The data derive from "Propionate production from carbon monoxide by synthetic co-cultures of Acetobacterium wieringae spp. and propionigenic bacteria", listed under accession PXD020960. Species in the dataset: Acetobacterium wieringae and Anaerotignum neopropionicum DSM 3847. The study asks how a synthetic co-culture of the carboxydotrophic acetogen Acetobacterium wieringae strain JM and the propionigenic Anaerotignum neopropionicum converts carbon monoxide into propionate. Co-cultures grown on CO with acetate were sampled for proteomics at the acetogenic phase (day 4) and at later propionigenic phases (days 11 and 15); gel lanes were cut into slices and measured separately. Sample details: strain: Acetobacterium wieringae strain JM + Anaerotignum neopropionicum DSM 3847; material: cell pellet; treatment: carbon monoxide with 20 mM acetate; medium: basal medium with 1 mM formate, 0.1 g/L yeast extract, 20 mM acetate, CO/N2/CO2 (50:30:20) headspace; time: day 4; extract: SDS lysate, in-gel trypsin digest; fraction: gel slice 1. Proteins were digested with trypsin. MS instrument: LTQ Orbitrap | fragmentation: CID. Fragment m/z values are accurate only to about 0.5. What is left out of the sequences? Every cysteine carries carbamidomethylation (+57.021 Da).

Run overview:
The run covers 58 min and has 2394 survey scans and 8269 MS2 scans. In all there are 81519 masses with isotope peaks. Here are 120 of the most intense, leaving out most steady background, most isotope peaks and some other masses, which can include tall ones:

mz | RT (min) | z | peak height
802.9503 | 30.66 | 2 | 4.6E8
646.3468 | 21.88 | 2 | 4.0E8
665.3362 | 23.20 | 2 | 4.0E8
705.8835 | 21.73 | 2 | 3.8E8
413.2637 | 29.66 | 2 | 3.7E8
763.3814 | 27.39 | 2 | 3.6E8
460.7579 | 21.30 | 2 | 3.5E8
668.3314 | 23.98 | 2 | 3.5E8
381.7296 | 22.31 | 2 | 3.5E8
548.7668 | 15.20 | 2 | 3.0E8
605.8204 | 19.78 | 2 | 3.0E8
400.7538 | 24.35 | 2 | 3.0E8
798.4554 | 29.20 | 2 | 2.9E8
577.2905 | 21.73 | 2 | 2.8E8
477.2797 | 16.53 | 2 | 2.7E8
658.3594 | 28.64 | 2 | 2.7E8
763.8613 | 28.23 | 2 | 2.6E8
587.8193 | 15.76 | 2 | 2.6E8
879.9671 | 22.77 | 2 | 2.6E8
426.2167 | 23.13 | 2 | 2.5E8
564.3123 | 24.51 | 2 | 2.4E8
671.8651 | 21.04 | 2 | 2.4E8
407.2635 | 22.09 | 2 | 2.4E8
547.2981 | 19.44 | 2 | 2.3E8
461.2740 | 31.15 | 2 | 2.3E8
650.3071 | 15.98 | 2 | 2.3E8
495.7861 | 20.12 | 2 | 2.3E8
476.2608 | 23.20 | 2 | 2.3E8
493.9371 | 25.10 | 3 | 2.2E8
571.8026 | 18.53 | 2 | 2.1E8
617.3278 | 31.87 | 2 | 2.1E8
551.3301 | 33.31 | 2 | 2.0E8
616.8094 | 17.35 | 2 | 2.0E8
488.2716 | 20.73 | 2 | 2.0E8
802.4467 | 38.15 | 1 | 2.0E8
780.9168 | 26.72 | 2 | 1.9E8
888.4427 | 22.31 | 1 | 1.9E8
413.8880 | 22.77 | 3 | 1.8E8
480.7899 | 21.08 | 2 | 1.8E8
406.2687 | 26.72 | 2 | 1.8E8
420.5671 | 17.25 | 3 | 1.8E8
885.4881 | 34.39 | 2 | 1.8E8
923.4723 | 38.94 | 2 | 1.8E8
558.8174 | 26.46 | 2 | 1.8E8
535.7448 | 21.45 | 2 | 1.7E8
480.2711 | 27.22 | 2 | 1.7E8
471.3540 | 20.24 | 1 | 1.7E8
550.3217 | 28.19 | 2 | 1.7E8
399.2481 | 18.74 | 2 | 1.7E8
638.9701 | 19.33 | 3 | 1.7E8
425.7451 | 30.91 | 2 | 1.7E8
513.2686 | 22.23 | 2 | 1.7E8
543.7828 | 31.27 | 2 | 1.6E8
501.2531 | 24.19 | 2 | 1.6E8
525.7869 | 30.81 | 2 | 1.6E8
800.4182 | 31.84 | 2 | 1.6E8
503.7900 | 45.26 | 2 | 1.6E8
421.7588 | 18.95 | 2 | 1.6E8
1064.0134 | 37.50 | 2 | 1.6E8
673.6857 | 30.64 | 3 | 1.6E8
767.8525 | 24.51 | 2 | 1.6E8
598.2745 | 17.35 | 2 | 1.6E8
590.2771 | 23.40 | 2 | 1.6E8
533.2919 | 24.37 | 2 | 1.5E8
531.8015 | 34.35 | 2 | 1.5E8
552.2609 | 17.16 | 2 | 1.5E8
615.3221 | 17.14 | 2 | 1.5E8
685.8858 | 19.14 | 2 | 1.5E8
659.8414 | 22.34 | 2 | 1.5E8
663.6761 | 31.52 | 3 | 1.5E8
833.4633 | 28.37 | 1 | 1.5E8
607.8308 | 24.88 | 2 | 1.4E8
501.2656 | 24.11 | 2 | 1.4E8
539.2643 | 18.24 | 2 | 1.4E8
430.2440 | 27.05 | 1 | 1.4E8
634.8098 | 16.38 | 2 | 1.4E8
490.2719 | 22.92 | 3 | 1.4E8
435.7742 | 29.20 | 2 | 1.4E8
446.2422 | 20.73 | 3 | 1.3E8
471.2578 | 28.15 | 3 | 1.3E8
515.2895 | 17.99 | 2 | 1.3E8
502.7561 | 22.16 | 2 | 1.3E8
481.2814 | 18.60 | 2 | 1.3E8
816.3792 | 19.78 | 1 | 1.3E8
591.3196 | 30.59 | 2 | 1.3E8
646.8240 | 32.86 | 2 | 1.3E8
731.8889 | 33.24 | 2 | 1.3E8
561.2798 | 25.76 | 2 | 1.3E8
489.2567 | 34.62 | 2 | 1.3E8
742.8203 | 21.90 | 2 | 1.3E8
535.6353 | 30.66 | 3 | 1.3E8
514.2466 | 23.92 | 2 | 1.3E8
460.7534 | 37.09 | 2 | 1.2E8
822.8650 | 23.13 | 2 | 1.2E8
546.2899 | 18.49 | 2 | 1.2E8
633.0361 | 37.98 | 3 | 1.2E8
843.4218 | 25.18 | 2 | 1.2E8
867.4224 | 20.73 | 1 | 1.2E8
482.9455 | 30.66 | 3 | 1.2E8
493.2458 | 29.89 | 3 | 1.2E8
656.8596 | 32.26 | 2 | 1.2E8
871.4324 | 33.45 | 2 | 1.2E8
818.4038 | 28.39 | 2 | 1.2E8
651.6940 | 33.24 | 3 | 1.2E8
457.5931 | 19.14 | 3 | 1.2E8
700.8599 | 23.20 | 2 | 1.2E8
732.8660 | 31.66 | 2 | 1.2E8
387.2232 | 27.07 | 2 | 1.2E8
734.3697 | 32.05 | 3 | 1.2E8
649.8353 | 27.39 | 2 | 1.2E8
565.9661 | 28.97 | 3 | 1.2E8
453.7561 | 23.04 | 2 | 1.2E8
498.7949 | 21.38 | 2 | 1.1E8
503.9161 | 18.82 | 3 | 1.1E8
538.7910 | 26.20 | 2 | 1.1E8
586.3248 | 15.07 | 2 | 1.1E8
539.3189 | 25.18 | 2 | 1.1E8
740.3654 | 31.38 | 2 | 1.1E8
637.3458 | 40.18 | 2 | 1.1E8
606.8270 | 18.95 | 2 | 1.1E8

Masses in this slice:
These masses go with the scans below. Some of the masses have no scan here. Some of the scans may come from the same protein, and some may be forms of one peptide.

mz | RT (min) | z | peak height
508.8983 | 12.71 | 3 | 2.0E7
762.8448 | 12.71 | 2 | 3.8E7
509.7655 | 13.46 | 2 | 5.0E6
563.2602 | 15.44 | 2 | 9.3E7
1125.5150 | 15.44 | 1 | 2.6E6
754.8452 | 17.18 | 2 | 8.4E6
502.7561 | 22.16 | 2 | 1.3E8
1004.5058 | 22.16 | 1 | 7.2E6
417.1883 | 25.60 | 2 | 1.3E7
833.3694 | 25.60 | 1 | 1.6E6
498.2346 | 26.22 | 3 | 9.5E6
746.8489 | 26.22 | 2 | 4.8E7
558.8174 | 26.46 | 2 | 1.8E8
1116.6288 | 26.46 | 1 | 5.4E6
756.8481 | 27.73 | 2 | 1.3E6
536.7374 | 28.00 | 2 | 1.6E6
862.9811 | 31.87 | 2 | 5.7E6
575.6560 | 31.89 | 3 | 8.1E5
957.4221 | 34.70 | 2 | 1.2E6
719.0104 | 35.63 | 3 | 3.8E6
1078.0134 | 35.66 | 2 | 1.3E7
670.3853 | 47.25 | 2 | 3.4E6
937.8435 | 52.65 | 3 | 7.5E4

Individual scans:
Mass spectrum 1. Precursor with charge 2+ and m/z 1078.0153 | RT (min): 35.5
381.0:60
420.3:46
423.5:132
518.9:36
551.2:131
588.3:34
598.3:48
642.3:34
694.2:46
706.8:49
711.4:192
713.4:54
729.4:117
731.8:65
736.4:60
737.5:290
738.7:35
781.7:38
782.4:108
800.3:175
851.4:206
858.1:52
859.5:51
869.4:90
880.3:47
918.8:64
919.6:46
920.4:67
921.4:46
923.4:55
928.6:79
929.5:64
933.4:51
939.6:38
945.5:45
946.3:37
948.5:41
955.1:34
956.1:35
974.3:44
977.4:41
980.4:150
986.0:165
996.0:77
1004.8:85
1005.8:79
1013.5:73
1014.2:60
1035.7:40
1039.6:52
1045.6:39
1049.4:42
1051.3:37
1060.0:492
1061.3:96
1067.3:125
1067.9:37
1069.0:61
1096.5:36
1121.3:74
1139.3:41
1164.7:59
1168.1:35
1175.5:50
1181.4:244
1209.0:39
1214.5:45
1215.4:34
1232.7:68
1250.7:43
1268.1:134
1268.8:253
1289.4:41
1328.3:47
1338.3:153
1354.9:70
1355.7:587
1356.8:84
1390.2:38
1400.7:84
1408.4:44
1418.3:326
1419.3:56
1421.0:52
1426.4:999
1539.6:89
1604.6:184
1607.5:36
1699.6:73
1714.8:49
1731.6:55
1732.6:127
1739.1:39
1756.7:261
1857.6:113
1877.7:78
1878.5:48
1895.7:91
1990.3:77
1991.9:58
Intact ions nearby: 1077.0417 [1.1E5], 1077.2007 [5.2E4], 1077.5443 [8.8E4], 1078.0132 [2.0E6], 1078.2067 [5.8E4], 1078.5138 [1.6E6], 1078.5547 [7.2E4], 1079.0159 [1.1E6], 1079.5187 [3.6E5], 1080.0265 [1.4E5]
Suggested sequence: SPLTGCIASSNSGGEWGAYLK
Confidence in the match: 99%
Next best: nothing close
Assigned peaks: 381.0 -> b4-H2O, 551.2 -> y5, 598.3 -> b6-H2O, 711.4 -> b7-H2O, 729.4 -> b7, 737.5 -> y6, 738.7 -> y6 iso1, 782.4 -> b8-H2O, 800.3 -> b8, 869.4 -> b9-H2O, 923.4 -> y8, 974.3 -> b10, 980.4 -> y9, 986.0 -> y19²⁺, 1049.4 -> y10-H2O, 1067.3 -> y10, 1069.0 -> parent-H2O²⁺, 1175.5 -> b12, 1181.4 -> y11, 1214.5 -> b13-H2O, 1289.4 -> b14, 1355.7 -> y13, 1356.8 -> y13 iso1, 1400.7 -> b15-H2O, 1418.3 -> b15, 1419.3 -> b15 iso1, 1426.4 -> y14, 1539.6 -> y15, 1604.6 -> b16, 1699.6 -> y16, 1714.8 -> b18-H2O, 1732.6 -> b18, 1756.7 -> y17, 1857.6 -> y18, 1877.7 -> b19-H2O, 1895.7 -> b19

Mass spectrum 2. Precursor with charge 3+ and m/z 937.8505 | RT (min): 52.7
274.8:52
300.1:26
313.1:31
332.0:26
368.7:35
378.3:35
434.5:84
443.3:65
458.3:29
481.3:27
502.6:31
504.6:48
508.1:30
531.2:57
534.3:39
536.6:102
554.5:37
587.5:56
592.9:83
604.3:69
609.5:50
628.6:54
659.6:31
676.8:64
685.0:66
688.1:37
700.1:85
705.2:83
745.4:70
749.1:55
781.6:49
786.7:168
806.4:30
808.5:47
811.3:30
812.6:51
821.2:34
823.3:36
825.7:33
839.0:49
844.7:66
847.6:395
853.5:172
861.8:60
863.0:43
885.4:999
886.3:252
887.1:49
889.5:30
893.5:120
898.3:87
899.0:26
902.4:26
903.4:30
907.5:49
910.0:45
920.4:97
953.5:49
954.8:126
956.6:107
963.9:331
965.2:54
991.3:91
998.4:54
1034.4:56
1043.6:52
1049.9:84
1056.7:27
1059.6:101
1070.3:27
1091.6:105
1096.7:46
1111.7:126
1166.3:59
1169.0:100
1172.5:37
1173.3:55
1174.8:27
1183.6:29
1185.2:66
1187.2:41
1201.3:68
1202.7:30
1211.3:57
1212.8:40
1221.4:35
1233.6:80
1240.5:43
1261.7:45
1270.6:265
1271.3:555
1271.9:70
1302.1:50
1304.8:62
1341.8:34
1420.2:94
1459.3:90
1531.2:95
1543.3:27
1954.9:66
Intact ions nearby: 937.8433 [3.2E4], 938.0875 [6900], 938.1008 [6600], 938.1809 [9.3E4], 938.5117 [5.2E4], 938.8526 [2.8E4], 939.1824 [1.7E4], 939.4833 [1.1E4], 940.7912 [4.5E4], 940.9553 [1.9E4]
Suggested sequence: ASLPVYINIDEEKVEILPALDVWGK
Confidence in the match: 99%
Next best: nothing close
Assigned peaks: 604.3 -> y5, 786.7 -> b14²⁺, 847.6 -> y22³⁺, 885.4 -> y8, 886.3 -> y8 iso1, 907.5 -> b16²⁺, 953.5 -> b9-H2O, 963.9 -> b17²⁺, 998.4 -> y9, 1111.7 -> y10, 1270.6 -> y22²⁺, 1304.8 -> b23²⁺

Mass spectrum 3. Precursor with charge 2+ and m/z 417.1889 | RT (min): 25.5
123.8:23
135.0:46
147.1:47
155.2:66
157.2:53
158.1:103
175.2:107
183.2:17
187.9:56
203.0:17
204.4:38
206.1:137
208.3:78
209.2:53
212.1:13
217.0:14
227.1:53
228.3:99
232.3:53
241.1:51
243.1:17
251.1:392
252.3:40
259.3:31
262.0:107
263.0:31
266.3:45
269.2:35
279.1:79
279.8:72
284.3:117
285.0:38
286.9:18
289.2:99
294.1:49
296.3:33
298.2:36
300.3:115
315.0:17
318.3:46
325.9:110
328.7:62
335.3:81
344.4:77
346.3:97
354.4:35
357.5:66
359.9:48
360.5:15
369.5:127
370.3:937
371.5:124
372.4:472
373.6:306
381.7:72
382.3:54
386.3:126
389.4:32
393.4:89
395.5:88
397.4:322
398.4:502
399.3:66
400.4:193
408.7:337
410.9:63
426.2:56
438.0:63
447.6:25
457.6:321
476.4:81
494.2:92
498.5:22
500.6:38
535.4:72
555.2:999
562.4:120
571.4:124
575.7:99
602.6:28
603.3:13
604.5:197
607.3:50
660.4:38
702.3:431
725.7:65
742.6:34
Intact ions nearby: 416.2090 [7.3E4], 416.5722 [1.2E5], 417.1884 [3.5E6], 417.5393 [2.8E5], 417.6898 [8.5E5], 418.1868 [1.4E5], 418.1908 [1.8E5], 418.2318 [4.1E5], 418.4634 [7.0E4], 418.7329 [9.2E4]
Suggested sequence: MFGYMGK
Confidence in the match: 95%
Next best: nothing close
Assigned peaks: 147.1 -> y1, 251.1 -> a2, 279.1 -> b2, 335.3 -> y3, 555.2 -> y5, 702.3 -> y6

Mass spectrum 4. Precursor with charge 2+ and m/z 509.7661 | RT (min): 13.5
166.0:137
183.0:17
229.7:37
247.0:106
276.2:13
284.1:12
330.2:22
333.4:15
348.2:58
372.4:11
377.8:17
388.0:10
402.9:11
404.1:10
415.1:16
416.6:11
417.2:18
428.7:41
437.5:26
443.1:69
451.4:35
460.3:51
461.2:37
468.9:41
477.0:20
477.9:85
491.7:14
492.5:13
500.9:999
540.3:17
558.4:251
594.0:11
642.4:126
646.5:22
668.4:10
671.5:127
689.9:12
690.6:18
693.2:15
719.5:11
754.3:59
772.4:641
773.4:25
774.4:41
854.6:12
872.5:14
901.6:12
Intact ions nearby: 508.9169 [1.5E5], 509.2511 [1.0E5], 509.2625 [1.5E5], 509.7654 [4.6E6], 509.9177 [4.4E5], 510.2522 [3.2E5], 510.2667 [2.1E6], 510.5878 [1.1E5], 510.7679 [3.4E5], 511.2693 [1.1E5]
Suggested sequence: VM(+15.99)TIGPAGEK
Confidence in the match: 99%
Next best: nothing close
Assigned peaks: 247.0 -> b2, 330.2 -> b3-H2O, 348.2 -> b3, 443.1 -> b4-H2O, 451.4 -> y9-H2O²⁺, 460.3 -> y9²⁺, 500.9 -> parent-H2O²⁺, 558.4 -> y6, 671.5 -> y7, 754.3 -> y8-H2O, 772.4 -> y8, 773.4 -> y8 iso1

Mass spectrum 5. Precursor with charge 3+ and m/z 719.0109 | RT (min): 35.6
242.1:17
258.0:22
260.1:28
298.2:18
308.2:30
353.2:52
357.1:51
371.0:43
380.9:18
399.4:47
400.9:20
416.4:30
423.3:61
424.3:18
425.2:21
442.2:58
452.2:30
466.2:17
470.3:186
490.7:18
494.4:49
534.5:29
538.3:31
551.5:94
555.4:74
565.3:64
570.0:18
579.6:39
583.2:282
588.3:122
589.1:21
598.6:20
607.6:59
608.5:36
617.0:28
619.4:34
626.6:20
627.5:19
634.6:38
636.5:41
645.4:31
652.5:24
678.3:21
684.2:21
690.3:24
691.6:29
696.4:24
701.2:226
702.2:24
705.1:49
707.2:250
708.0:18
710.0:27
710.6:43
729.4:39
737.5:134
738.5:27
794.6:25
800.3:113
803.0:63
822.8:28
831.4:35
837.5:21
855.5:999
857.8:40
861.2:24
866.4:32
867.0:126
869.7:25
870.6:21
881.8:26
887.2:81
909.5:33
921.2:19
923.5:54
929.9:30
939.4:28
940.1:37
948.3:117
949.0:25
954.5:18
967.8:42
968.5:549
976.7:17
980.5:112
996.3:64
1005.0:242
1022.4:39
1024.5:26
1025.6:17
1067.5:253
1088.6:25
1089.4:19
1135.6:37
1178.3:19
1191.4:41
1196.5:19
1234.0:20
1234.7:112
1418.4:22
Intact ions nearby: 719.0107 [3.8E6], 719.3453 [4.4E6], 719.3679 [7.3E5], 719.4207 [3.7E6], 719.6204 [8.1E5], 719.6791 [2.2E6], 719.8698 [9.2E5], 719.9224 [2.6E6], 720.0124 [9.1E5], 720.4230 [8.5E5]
The same neutral mass as scan 1, at another charge and at about the same time. Shared peaks include scan 1's b7, b8, y5, y6, y8, y9 and y10.
Suggested sequence: SPLTGCIASSNSGGEWGAYLK
Confidence in the match: 99%
Next best: nothing close
Assigned peaks: 260.1 -> y2, 399.4 -> b4, 423.3 -> y3, 424.3 -> y3 iso1, 494.4 -> y4, 551.5 -> y5, 588.3 -> b12²⁺ or a6, 645.4 -> b14²⁺, 729.4 -> b7, 737.5 -> y6, 738.5 -> y6 iso1, 800.3 -> b8, 831.4 -> b17²⁺, 866.4 -> y7, 867.0 -> b18²⁺, 887.2 -> b9, 923.5 -> y8, 948.3 -> b19²⁺, 980.5 -> y9, 1005.0 -> b20²⁺, 1067.5 -> y10, 1088.6 -> b11, 1089.4 -> b11 iso1

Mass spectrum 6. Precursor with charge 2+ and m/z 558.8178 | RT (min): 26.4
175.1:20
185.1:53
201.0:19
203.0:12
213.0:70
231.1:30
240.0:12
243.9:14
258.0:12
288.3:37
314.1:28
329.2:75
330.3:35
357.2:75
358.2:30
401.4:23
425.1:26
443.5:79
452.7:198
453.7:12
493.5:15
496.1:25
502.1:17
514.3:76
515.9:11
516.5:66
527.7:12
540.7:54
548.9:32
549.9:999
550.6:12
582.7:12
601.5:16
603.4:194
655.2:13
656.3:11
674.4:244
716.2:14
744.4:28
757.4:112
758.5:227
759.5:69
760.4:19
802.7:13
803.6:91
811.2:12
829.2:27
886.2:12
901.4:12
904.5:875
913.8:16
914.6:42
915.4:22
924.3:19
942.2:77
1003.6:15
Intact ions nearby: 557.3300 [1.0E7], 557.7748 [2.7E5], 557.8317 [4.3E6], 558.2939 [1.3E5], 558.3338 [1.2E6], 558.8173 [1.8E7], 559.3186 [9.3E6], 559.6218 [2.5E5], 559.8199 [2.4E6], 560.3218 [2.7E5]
Suggested sequence: LVTEASDILR
Confidence in the match: 99%
Next best: nothing close
Assigned peaks: 175.1 -> y1, 185.1 -> a2, 213.0 -> b2, 288.3 -> y2, 314.1 -> b3, 401.4 -> y3, 443.5 -> b4, 452.7 -> y8²⁺, 514.3 -> b5, 516.5 -> y4, 549.9 -> parent-H2O²⁺, 603.4 -> y5, 674.4 -> y6, 803.6 -> y7, 904.5 -> y8, 914.6 -> a9

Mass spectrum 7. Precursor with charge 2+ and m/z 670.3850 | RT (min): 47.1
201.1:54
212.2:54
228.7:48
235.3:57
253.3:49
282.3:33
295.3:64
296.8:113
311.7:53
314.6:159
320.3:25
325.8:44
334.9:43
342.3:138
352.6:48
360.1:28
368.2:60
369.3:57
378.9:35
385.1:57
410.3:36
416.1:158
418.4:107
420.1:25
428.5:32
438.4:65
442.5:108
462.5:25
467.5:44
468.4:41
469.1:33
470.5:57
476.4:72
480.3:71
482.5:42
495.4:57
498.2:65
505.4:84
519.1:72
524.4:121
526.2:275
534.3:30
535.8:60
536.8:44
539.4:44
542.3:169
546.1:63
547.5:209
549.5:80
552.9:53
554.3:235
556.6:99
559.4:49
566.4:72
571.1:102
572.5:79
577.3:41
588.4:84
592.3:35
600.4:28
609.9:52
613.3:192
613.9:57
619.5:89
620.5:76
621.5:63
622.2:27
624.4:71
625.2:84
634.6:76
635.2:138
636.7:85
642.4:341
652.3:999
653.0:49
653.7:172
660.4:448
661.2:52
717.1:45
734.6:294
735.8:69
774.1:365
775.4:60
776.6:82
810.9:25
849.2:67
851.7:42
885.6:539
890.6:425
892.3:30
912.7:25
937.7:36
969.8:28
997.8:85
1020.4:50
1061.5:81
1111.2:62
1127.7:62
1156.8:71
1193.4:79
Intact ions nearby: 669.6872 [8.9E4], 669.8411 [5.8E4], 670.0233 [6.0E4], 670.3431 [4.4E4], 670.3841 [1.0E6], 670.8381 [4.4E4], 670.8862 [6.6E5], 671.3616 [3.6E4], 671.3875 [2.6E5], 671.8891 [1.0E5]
Suggested sequence: unidentified

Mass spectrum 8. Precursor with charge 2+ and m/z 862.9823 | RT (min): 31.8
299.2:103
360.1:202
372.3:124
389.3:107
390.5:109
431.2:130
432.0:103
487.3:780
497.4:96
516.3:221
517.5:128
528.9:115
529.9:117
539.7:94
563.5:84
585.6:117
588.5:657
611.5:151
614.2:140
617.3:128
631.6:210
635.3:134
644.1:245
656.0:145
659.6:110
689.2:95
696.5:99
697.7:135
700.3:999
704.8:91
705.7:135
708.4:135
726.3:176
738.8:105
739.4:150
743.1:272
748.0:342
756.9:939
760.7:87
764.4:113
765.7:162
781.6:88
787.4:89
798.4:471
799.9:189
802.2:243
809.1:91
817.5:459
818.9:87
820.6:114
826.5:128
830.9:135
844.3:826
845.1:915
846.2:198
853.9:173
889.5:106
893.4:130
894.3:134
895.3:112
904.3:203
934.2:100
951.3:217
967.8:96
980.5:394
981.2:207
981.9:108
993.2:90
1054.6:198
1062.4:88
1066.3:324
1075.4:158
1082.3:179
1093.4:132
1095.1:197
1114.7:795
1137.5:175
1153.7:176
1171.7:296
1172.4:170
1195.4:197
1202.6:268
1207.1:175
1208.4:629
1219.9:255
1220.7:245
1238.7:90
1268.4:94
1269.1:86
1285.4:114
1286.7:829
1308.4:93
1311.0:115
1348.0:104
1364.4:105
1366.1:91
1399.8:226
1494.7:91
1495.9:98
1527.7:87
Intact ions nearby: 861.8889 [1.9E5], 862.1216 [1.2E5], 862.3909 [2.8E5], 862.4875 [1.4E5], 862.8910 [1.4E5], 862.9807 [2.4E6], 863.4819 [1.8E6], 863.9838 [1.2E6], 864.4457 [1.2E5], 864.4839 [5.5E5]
Suggested sequence: IVIIN(+0.98)GPLSGTATPTGGR
Confidence in the match: 98%
Next best: nothing close
Assigned peaks: 487.3 -> y5, 588.5 -> y6, 611.5 -> b6, 644.1 -> y14²⁺, 659.6 -> y7, 700.3 -> y15²⁺, 708.4 -> b7, 756.9 -> y16²⁺, 817.5 -> y9, 1114.7 -> y12, 1153.7 -> y13-H2O, 1171.7 -> y13, 1286.7 -> y14, 1399.8 -> y15, 1495.9 -> y16-NH3

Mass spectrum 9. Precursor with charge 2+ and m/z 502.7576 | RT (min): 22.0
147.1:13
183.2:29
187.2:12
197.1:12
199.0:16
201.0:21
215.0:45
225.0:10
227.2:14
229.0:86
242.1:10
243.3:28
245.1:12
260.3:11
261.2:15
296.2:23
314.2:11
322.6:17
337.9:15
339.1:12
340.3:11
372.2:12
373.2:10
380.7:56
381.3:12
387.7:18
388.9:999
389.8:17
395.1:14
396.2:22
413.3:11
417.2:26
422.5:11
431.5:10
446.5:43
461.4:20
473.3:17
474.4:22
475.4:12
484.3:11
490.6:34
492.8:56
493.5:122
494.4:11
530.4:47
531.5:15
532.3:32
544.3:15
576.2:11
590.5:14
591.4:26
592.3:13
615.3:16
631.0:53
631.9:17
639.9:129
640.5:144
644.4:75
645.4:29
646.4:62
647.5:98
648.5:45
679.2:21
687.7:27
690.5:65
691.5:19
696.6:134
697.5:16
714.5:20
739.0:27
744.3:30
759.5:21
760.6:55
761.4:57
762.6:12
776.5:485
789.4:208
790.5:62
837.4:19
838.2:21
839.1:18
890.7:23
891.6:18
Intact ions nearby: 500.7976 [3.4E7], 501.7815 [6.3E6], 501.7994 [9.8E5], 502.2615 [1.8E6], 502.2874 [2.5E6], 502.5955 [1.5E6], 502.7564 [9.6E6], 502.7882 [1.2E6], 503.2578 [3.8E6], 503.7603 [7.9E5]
Suggested sequence: IDPFAAENK
Confidence in the match: 99%
Next best: nothing close
Assigned peaks: 201.0 -> a2, 229.0 -> b2, 388.9 -> y7²⁺, 493.5 -> parent-H2O²⁺, 532.3 -> y5, 679.2 -> y6, 744.3 -> b7, 776.5 -> y7

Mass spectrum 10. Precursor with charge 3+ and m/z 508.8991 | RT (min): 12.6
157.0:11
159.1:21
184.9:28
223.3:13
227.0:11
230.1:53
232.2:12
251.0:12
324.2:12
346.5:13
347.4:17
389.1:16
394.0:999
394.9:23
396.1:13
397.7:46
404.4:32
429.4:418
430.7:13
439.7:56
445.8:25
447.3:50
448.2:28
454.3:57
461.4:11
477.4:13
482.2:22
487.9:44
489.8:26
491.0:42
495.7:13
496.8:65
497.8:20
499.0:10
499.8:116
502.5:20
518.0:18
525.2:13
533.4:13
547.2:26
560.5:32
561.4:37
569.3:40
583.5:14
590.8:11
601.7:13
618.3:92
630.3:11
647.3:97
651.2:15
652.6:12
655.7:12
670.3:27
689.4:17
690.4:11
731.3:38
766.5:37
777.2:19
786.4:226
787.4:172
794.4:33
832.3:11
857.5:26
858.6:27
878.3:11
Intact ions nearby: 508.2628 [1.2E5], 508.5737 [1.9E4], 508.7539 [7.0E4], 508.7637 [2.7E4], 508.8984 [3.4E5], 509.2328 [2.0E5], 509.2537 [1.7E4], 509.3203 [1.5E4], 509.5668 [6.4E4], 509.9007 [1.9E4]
Suggested sequence: LSQM(+15.99)AAIM(+15.99)NENDR
Confidence in the match: 90%
Next best: nothing close
Assigned peaks: 397.7 -> y6²⁺, 404.4 -> y3, 439.7 -> b8²⁺, 454.3 -> y7²⁺, 487.9 -> b9-H2O²⁺, 489.8 -> y8²⁺, 496.8 -> b9²⁺, 547.2 -> b5, 561.4 -> b10²⁺, 618.3 -> b6, 647.3 -> y5, 794.4 -> y6

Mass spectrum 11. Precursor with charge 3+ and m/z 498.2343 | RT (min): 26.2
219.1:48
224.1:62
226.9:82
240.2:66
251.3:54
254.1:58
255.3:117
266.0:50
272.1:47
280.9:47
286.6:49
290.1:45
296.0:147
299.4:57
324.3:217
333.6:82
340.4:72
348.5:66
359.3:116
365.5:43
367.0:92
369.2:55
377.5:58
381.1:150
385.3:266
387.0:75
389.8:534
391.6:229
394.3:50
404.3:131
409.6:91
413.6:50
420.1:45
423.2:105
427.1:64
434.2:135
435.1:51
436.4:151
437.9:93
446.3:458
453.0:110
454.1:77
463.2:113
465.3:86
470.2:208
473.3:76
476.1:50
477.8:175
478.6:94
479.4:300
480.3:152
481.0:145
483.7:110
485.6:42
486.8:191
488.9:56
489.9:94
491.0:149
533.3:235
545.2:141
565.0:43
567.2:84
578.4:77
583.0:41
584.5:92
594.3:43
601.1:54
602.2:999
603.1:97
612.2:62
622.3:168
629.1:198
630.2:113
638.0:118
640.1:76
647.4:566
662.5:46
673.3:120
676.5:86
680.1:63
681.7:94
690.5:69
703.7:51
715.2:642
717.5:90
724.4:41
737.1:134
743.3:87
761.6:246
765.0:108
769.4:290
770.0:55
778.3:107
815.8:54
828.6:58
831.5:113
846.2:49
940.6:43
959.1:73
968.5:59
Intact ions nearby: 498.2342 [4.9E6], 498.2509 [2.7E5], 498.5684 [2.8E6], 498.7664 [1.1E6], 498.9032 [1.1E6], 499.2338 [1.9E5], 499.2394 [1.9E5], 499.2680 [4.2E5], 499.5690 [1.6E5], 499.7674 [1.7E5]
Against scan 10, this peptide measures about 31.99 Da lighter. Shared peaks include scan 10's y3 and y5. Moved by the same mass, divided by the ion's charge: scan 10's b9²⁺ to 481.0, b10²⁺ to 545.2.
Suggested sequence: LSQMAAIMNENDR
Confidence in the match: 99%
Next best: nothing close
Assigned peaks: 290.1 -> y2, 324.3 -> y5²⁺, 389.8 -> y6²⁺, 404.3 -> y3, 446.3 -> y7²⁺, 481.0 -> b9²⁺, 533.3 -> y4, 545.2 -> b10²⁺, 602.2 -> b6 or b11²⁺, 647.4 -> y5, 690.5 -> y12²⁺, 715.2 -> b7, 778.3 -> y6

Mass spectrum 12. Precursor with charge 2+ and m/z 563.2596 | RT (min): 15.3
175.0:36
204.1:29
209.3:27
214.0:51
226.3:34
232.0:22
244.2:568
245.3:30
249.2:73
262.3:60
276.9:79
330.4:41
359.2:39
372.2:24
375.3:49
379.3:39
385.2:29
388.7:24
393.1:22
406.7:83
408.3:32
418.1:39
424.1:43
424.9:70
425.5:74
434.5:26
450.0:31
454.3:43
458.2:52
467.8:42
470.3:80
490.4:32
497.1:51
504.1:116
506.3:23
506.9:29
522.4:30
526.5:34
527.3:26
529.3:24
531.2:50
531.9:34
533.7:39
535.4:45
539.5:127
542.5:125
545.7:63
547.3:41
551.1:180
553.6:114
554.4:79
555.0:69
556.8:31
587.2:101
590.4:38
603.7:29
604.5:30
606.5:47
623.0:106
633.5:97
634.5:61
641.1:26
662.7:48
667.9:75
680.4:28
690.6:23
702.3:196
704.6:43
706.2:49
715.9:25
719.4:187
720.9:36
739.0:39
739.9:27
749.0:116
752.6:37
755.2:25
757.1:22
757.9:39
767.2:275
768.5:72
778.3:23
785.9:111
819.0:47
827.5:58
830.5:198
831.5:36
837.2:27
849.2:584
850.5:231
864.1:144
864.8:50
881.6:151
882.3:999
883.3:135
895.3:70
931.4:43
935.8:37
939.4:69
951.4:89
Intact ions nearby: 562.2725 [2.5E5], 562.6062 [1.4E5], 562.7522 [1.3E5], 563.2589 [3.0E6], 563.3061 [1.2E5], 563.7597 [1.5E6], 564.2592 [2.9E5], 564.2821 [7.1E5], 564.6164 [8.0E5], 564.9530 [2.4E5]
Suggested sequence: LYM(+15.99)DEVDPK
Confidence in the match: 99%
Next best: nothing close
Assigned peaks: 244.2 -> y2, 359.2 -> y3, 424.1 -> b3, 458.2 -> y4, 587.2 -> y5, 702.3 -> y6, 767.2 -> b6, 849.2 -> y7, 882.3 -> b7, 883.3 -> b7 iso1, 951.4 -> a8

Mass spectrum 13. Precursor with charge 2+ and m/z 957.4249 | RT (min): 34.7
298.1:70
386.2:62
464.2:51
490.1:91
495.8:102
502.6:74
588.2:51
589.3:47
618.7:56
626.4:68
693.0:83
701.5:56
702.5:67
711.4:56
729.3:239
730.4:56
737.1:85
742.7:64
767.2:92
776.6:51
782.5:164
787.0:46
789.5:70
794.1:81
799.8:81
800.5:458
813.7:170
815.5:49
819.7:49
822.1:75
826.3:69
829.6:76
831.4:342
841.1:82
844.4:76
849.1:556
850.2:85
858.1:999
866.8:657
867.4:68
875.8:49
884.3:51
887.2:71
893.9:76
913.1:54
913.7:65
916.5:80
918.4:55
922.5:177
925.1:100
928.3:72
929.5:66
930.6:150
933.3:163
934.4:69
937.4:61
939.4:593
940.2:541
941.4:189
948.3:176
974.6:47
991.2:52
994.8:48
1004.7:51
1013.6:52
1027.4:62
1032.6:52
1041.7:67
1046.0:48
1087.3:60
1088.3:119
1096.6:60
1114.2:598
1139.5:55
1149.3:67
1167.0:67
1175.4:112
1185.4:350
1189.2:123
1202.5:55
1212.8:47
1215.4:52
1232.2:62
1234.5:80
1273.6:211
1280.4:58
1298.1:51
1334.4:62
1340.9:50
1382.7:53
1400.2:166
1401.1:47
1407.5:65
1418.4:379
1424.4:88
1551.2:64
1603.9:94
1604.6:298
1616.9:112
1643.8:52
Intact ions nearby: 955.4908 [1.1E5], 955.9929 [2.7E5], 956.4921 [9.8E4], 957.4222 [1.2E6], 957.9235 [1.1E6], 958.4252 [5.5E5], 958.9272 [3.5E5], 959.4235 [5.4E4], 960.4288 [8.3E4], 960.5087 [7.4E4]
Against scan 5, this peptide measures about 241.18 Da lighter. Shared peaks include scan 5's b7, b8, b9 and b11. Moved by the same mass: scan 5's y6 to 495.8 (y4 here), y10 to 826.3 (y8 here).
Suggested sequence: SPLTGCIASSNSGGEWGAY
Confidence in the match: 99%
Next best: nothing close
Assigned peaks: 298.1 -> b3, 495.8 -> y4, 588.2 -> a6, 711.4 -> b7-H2O, 729.3 -> b7, 730.4 -> b7 iso1, 782.5 -> b8-H2O, 800.5 -> b8, 826.3 -> y8, 887.2 -> b9, 940.2 -> y9, 941.4 -> y9 iso1, 948.3 -> parent-H2O²⁺, 1027.4 -> y10, 1088.3 -> b11, 1114.2 -> y11, 1175.4 -> b12, 1185.4 -> y12, 1215.4 -> b13-NH3, 1280.4 -> y13-H2O, 1418.4 -> b15, 1604.6 -> b16

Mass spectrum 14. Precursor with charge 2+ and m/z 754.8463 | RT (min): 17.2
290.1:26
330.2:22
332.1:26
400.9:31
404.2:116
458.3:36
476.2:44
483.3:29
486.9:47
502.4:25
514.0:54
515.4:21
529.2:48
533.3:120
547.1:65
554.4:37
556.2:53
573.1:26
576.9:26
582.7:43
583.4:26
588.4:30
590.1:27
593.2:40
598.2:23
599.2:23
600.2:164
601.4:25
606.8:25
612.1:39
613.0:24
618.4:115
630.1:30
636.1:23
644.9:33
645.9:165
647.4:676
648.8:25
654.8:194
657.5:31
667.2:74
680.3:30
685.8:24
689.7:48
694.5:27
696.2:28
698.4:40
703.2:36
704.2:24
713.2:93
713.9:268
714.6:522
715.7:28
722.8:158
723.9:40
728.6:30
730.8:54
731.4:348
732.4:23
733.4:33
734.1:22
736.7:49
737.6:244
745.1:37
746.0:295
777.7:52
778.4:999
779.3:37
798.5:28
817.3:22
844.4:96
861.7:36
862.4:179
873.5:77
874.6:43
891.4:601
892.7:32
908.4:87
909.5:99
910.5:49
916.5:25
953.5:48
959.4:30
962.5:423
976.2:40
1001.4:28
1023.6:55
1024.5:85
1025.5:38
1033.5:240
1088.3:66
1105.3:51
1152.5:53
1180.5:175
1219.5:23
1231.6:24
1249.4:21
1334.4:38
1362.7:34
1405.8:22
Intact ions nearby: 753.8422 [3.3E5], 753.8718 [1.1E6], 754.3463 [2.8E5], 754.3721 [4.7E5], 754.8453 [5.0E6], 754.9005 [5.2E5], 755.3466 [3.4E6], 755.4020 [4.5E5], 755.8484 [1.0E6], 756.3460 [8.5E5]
Against scan 10, this peptide measures about 16.00 Da lighter. The peaks in common include scan 10's b5, b6, y3 and y5. Moved by the same mass: that scan's y6 to 778.4.
Suggested sequence: LSQM(+15.99)AAIMNENDR
Confidence in the match: 99%
Next best: nothing close
Assigned peaks: 290.1 -> y2, 404.2 -> y3, 458.3 -> b4-H2O, 476.2 -> b4, 529.2 -> b5-H2O, 533.3 -> y4, 547.1 -> b5, 600.2 -> b6-H2O, 618.4 -> b6, 645.9 -> y11-H2O²⁺, 647.4 -> y5, 654.8 -> y11²⁺, 731.4 -> b7, 732.4 -> b7 iso1, 746.0 -> parent-H2O²⁺, 778.4 -> y6, 779.3 -> y6 iso1, 844.4 -> b8-H2O, 862.4 -> b8, 873.5 -> y7-H2O, 874.6 -> y7-H2O iso1, 891.4 -> y7, 962.5 -> y8, 1033.5 -> y9, 1180.5 -> y10, 1219.5 -> b11

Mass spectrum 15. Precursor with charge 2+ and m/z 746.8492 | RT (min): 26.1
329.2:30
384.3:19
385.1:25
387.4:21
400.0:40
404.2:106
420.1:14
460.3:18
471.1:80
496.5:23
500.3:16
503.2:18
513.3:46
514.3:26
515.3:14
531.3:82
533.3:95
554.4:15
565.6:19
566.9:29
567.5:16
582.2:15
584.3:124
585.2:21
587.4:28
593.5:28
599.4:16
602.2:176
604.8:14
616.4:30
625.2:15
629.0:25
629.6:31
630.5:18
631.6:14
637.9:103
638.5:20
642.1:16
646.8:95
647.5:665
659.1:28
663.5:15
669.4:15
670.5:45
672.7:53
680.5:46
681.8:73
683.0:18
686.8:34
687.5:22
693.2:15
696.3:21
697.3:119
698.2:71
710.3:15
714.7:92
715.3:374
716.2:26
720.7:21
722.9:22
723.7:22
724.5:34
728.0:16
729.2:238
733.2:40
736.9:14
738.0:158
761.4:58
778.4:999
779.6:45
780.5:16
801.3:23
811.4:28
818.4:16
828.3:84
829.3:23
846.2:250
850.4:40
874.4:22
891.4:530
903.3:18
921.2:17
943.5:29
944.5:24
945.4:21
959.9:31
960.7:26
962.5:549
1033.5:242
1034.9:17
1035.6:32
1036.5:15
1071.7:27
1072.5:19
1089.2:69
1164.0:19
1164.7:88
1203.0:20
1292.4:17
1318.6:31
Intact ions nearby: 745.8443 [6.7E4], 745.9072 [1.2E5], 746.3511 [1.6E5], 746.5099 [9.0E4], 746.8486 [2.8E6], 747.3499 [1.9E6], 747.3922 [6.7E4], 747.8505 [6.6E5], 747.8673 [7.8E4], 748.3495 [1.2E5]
The same neutral mass as scan 11, at another charge and at about the same time. Recurring here: scan 11's b7, y3, y4, y5 and y6.
Suggested sequence: LSQMAAIMNENDR
Confidence in the match: 99%
Next best: nothing close
Assigned peaks: 329.2 -> b3, 404.2 -> y3, 513.3 -> b5-H2O, 531.3 -> b5, 533.3 -> y4, 584.3 -> b6-H2O, 602.2 -> b6, 637.9 -> y11-H2O²⁺, 646.8 -> y11²⁺, 647.5 -> y5, 697.3 -> b7-H2O, 715.3 -> b7, 716.2 -> b7 iso1, 738.0 -> parent-H2O²⁺, 761.4 -> y6-NH3, 778.4 -> y6, 779.6 -> y6 iso1, 828.3 -> b8-H2O, 846.2 -> b8, 874.4 -> y7-NH3, 891.4 -> y7, 943.5 -> b9-NH3, 960.7 -> b9, 962.5 -> y8, 1033.5 -> y9, 1164.7 -> y10, 1318.6 -> b12

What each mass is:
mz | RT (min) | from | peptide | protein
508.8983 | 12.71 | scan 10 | LSQM(+15.99)AAIM(+15.99)NENDR | Aldehyde ferredoxin oxidoreductase family protein (A0A5D0WVH4)
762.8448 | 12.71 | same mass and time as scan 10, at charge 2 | LSQM(+15.99)AAIM(+15.99)NENDR | Aldehyde ferredoxin oxidoreductase family protein (A0A5D0WVH4)
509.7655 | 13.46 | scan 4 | VM(+15.99)TIGPAGEK | Aldehyde ferredoxin oxidoreductase family protein (A0A5D0WVH4)
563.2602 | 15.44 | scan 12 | LYM(+15.99)DEVDPK | Aldehyde ferredoxin oxidoreductase family protein (A0A5D0WVH4)
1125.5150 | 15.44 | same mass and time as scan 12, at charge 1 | LYM(+15.99)DEVDPK | Aldehyde ferredoxin oxidoreductase family protein (A0A5D0WVH4)
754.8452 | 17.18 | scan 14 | LSQM(+15.99)AAIMNENDR | Aldehyde ferredoxin oxidoreductase family protein (A0A5D0WVH4)
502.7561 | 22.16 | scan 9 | IDPFAAENK | Aldehyde ferredoxin oxidoreductase family protein (A0A5D0WVH4)
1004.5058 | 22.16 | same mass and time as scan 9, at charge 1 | IDPFAAENK | Aldehyde ferredoxin oxidoreductase family protein (A0A5D0WVH4)
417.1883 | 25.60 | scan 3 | MFGYMGK | Aldehyde ferredoxin oxidoreductase family protein (A0A5D0WVH4)
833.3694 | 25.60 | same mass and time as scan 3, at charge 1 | MFGYMGK | Aldehyde ferredoxin oxidoreductase family protein (A0A5D0WVH4)
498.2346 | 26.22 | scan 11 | LSQMAAIMNENDR | Aldehyde ferredoxin oxidoreductase family protein (A0A5D0WVH4)
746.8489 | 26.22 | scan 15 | LSQMAAIMNENDR | Aldehyde ferredoxin oxidoreductase family protein (A0A5D0WVH4)
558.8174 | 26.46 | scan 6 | LVTEASDILR | Aldehyde ferredoxin oxidoreductase family protein (A0A5D0WVH4)
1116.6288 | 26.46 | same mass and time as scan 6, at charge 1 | LVTEASDILR | Aldehyde ferredoxin oxidoreductase family protein (A0A5D0WVH4)
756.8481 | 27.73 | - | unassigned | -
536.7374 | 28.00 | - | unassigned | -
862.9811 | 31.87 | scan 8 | IVIIN(+0.98)GPLSGTATPTGGR | Aldehyde ferredoxin oxidoreductase family protein (A0A5D0WVH4)
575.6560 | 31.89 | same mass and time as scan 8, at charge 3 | IVIIN(+0.98)GPLSGTATPTGGR | Aldehyde ferredoxin oxidoreductase family protein (A0A5D0WVH4)
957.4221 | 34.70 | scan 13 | SPLTGCIASSNSGGEWGAY | Aldehyde ferredoxin oxidoreductase family protein (A0A5D0WVH4)
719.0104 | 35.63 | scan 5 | SPLTGCIASSNSGGEWGAYLK | Aldehyde ferredoxin oxidoreductase family protein (A0A5D0WVH4)
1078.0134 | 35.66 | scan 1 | SPLTGCIASSNSGGEWGAYLK | Aldehyde ferredoxin oxidoreductase family protein (A0A5D0WVH4)
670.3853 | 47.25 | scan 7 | unassigned | -
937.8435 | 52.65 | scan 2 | ASLPVYINIDEEKVEILPALDVWGK | Aldehyde ferredoxin oxidoreductase family protein (A0A5D0WVH4)

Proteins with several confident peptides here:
- Scans 1, 2, 3, 4, 5, 6, 8, 9, 10, 11, 12, 13, 14 and 15: 10 peptides of Aldehyde ferredoxin oxidoreductase family protein (FXB42_01365, A0A5D0WVH4). These scans cover residues 1-7, 41-76, 83-103, 116-150 and 158-180 of its 599 residues.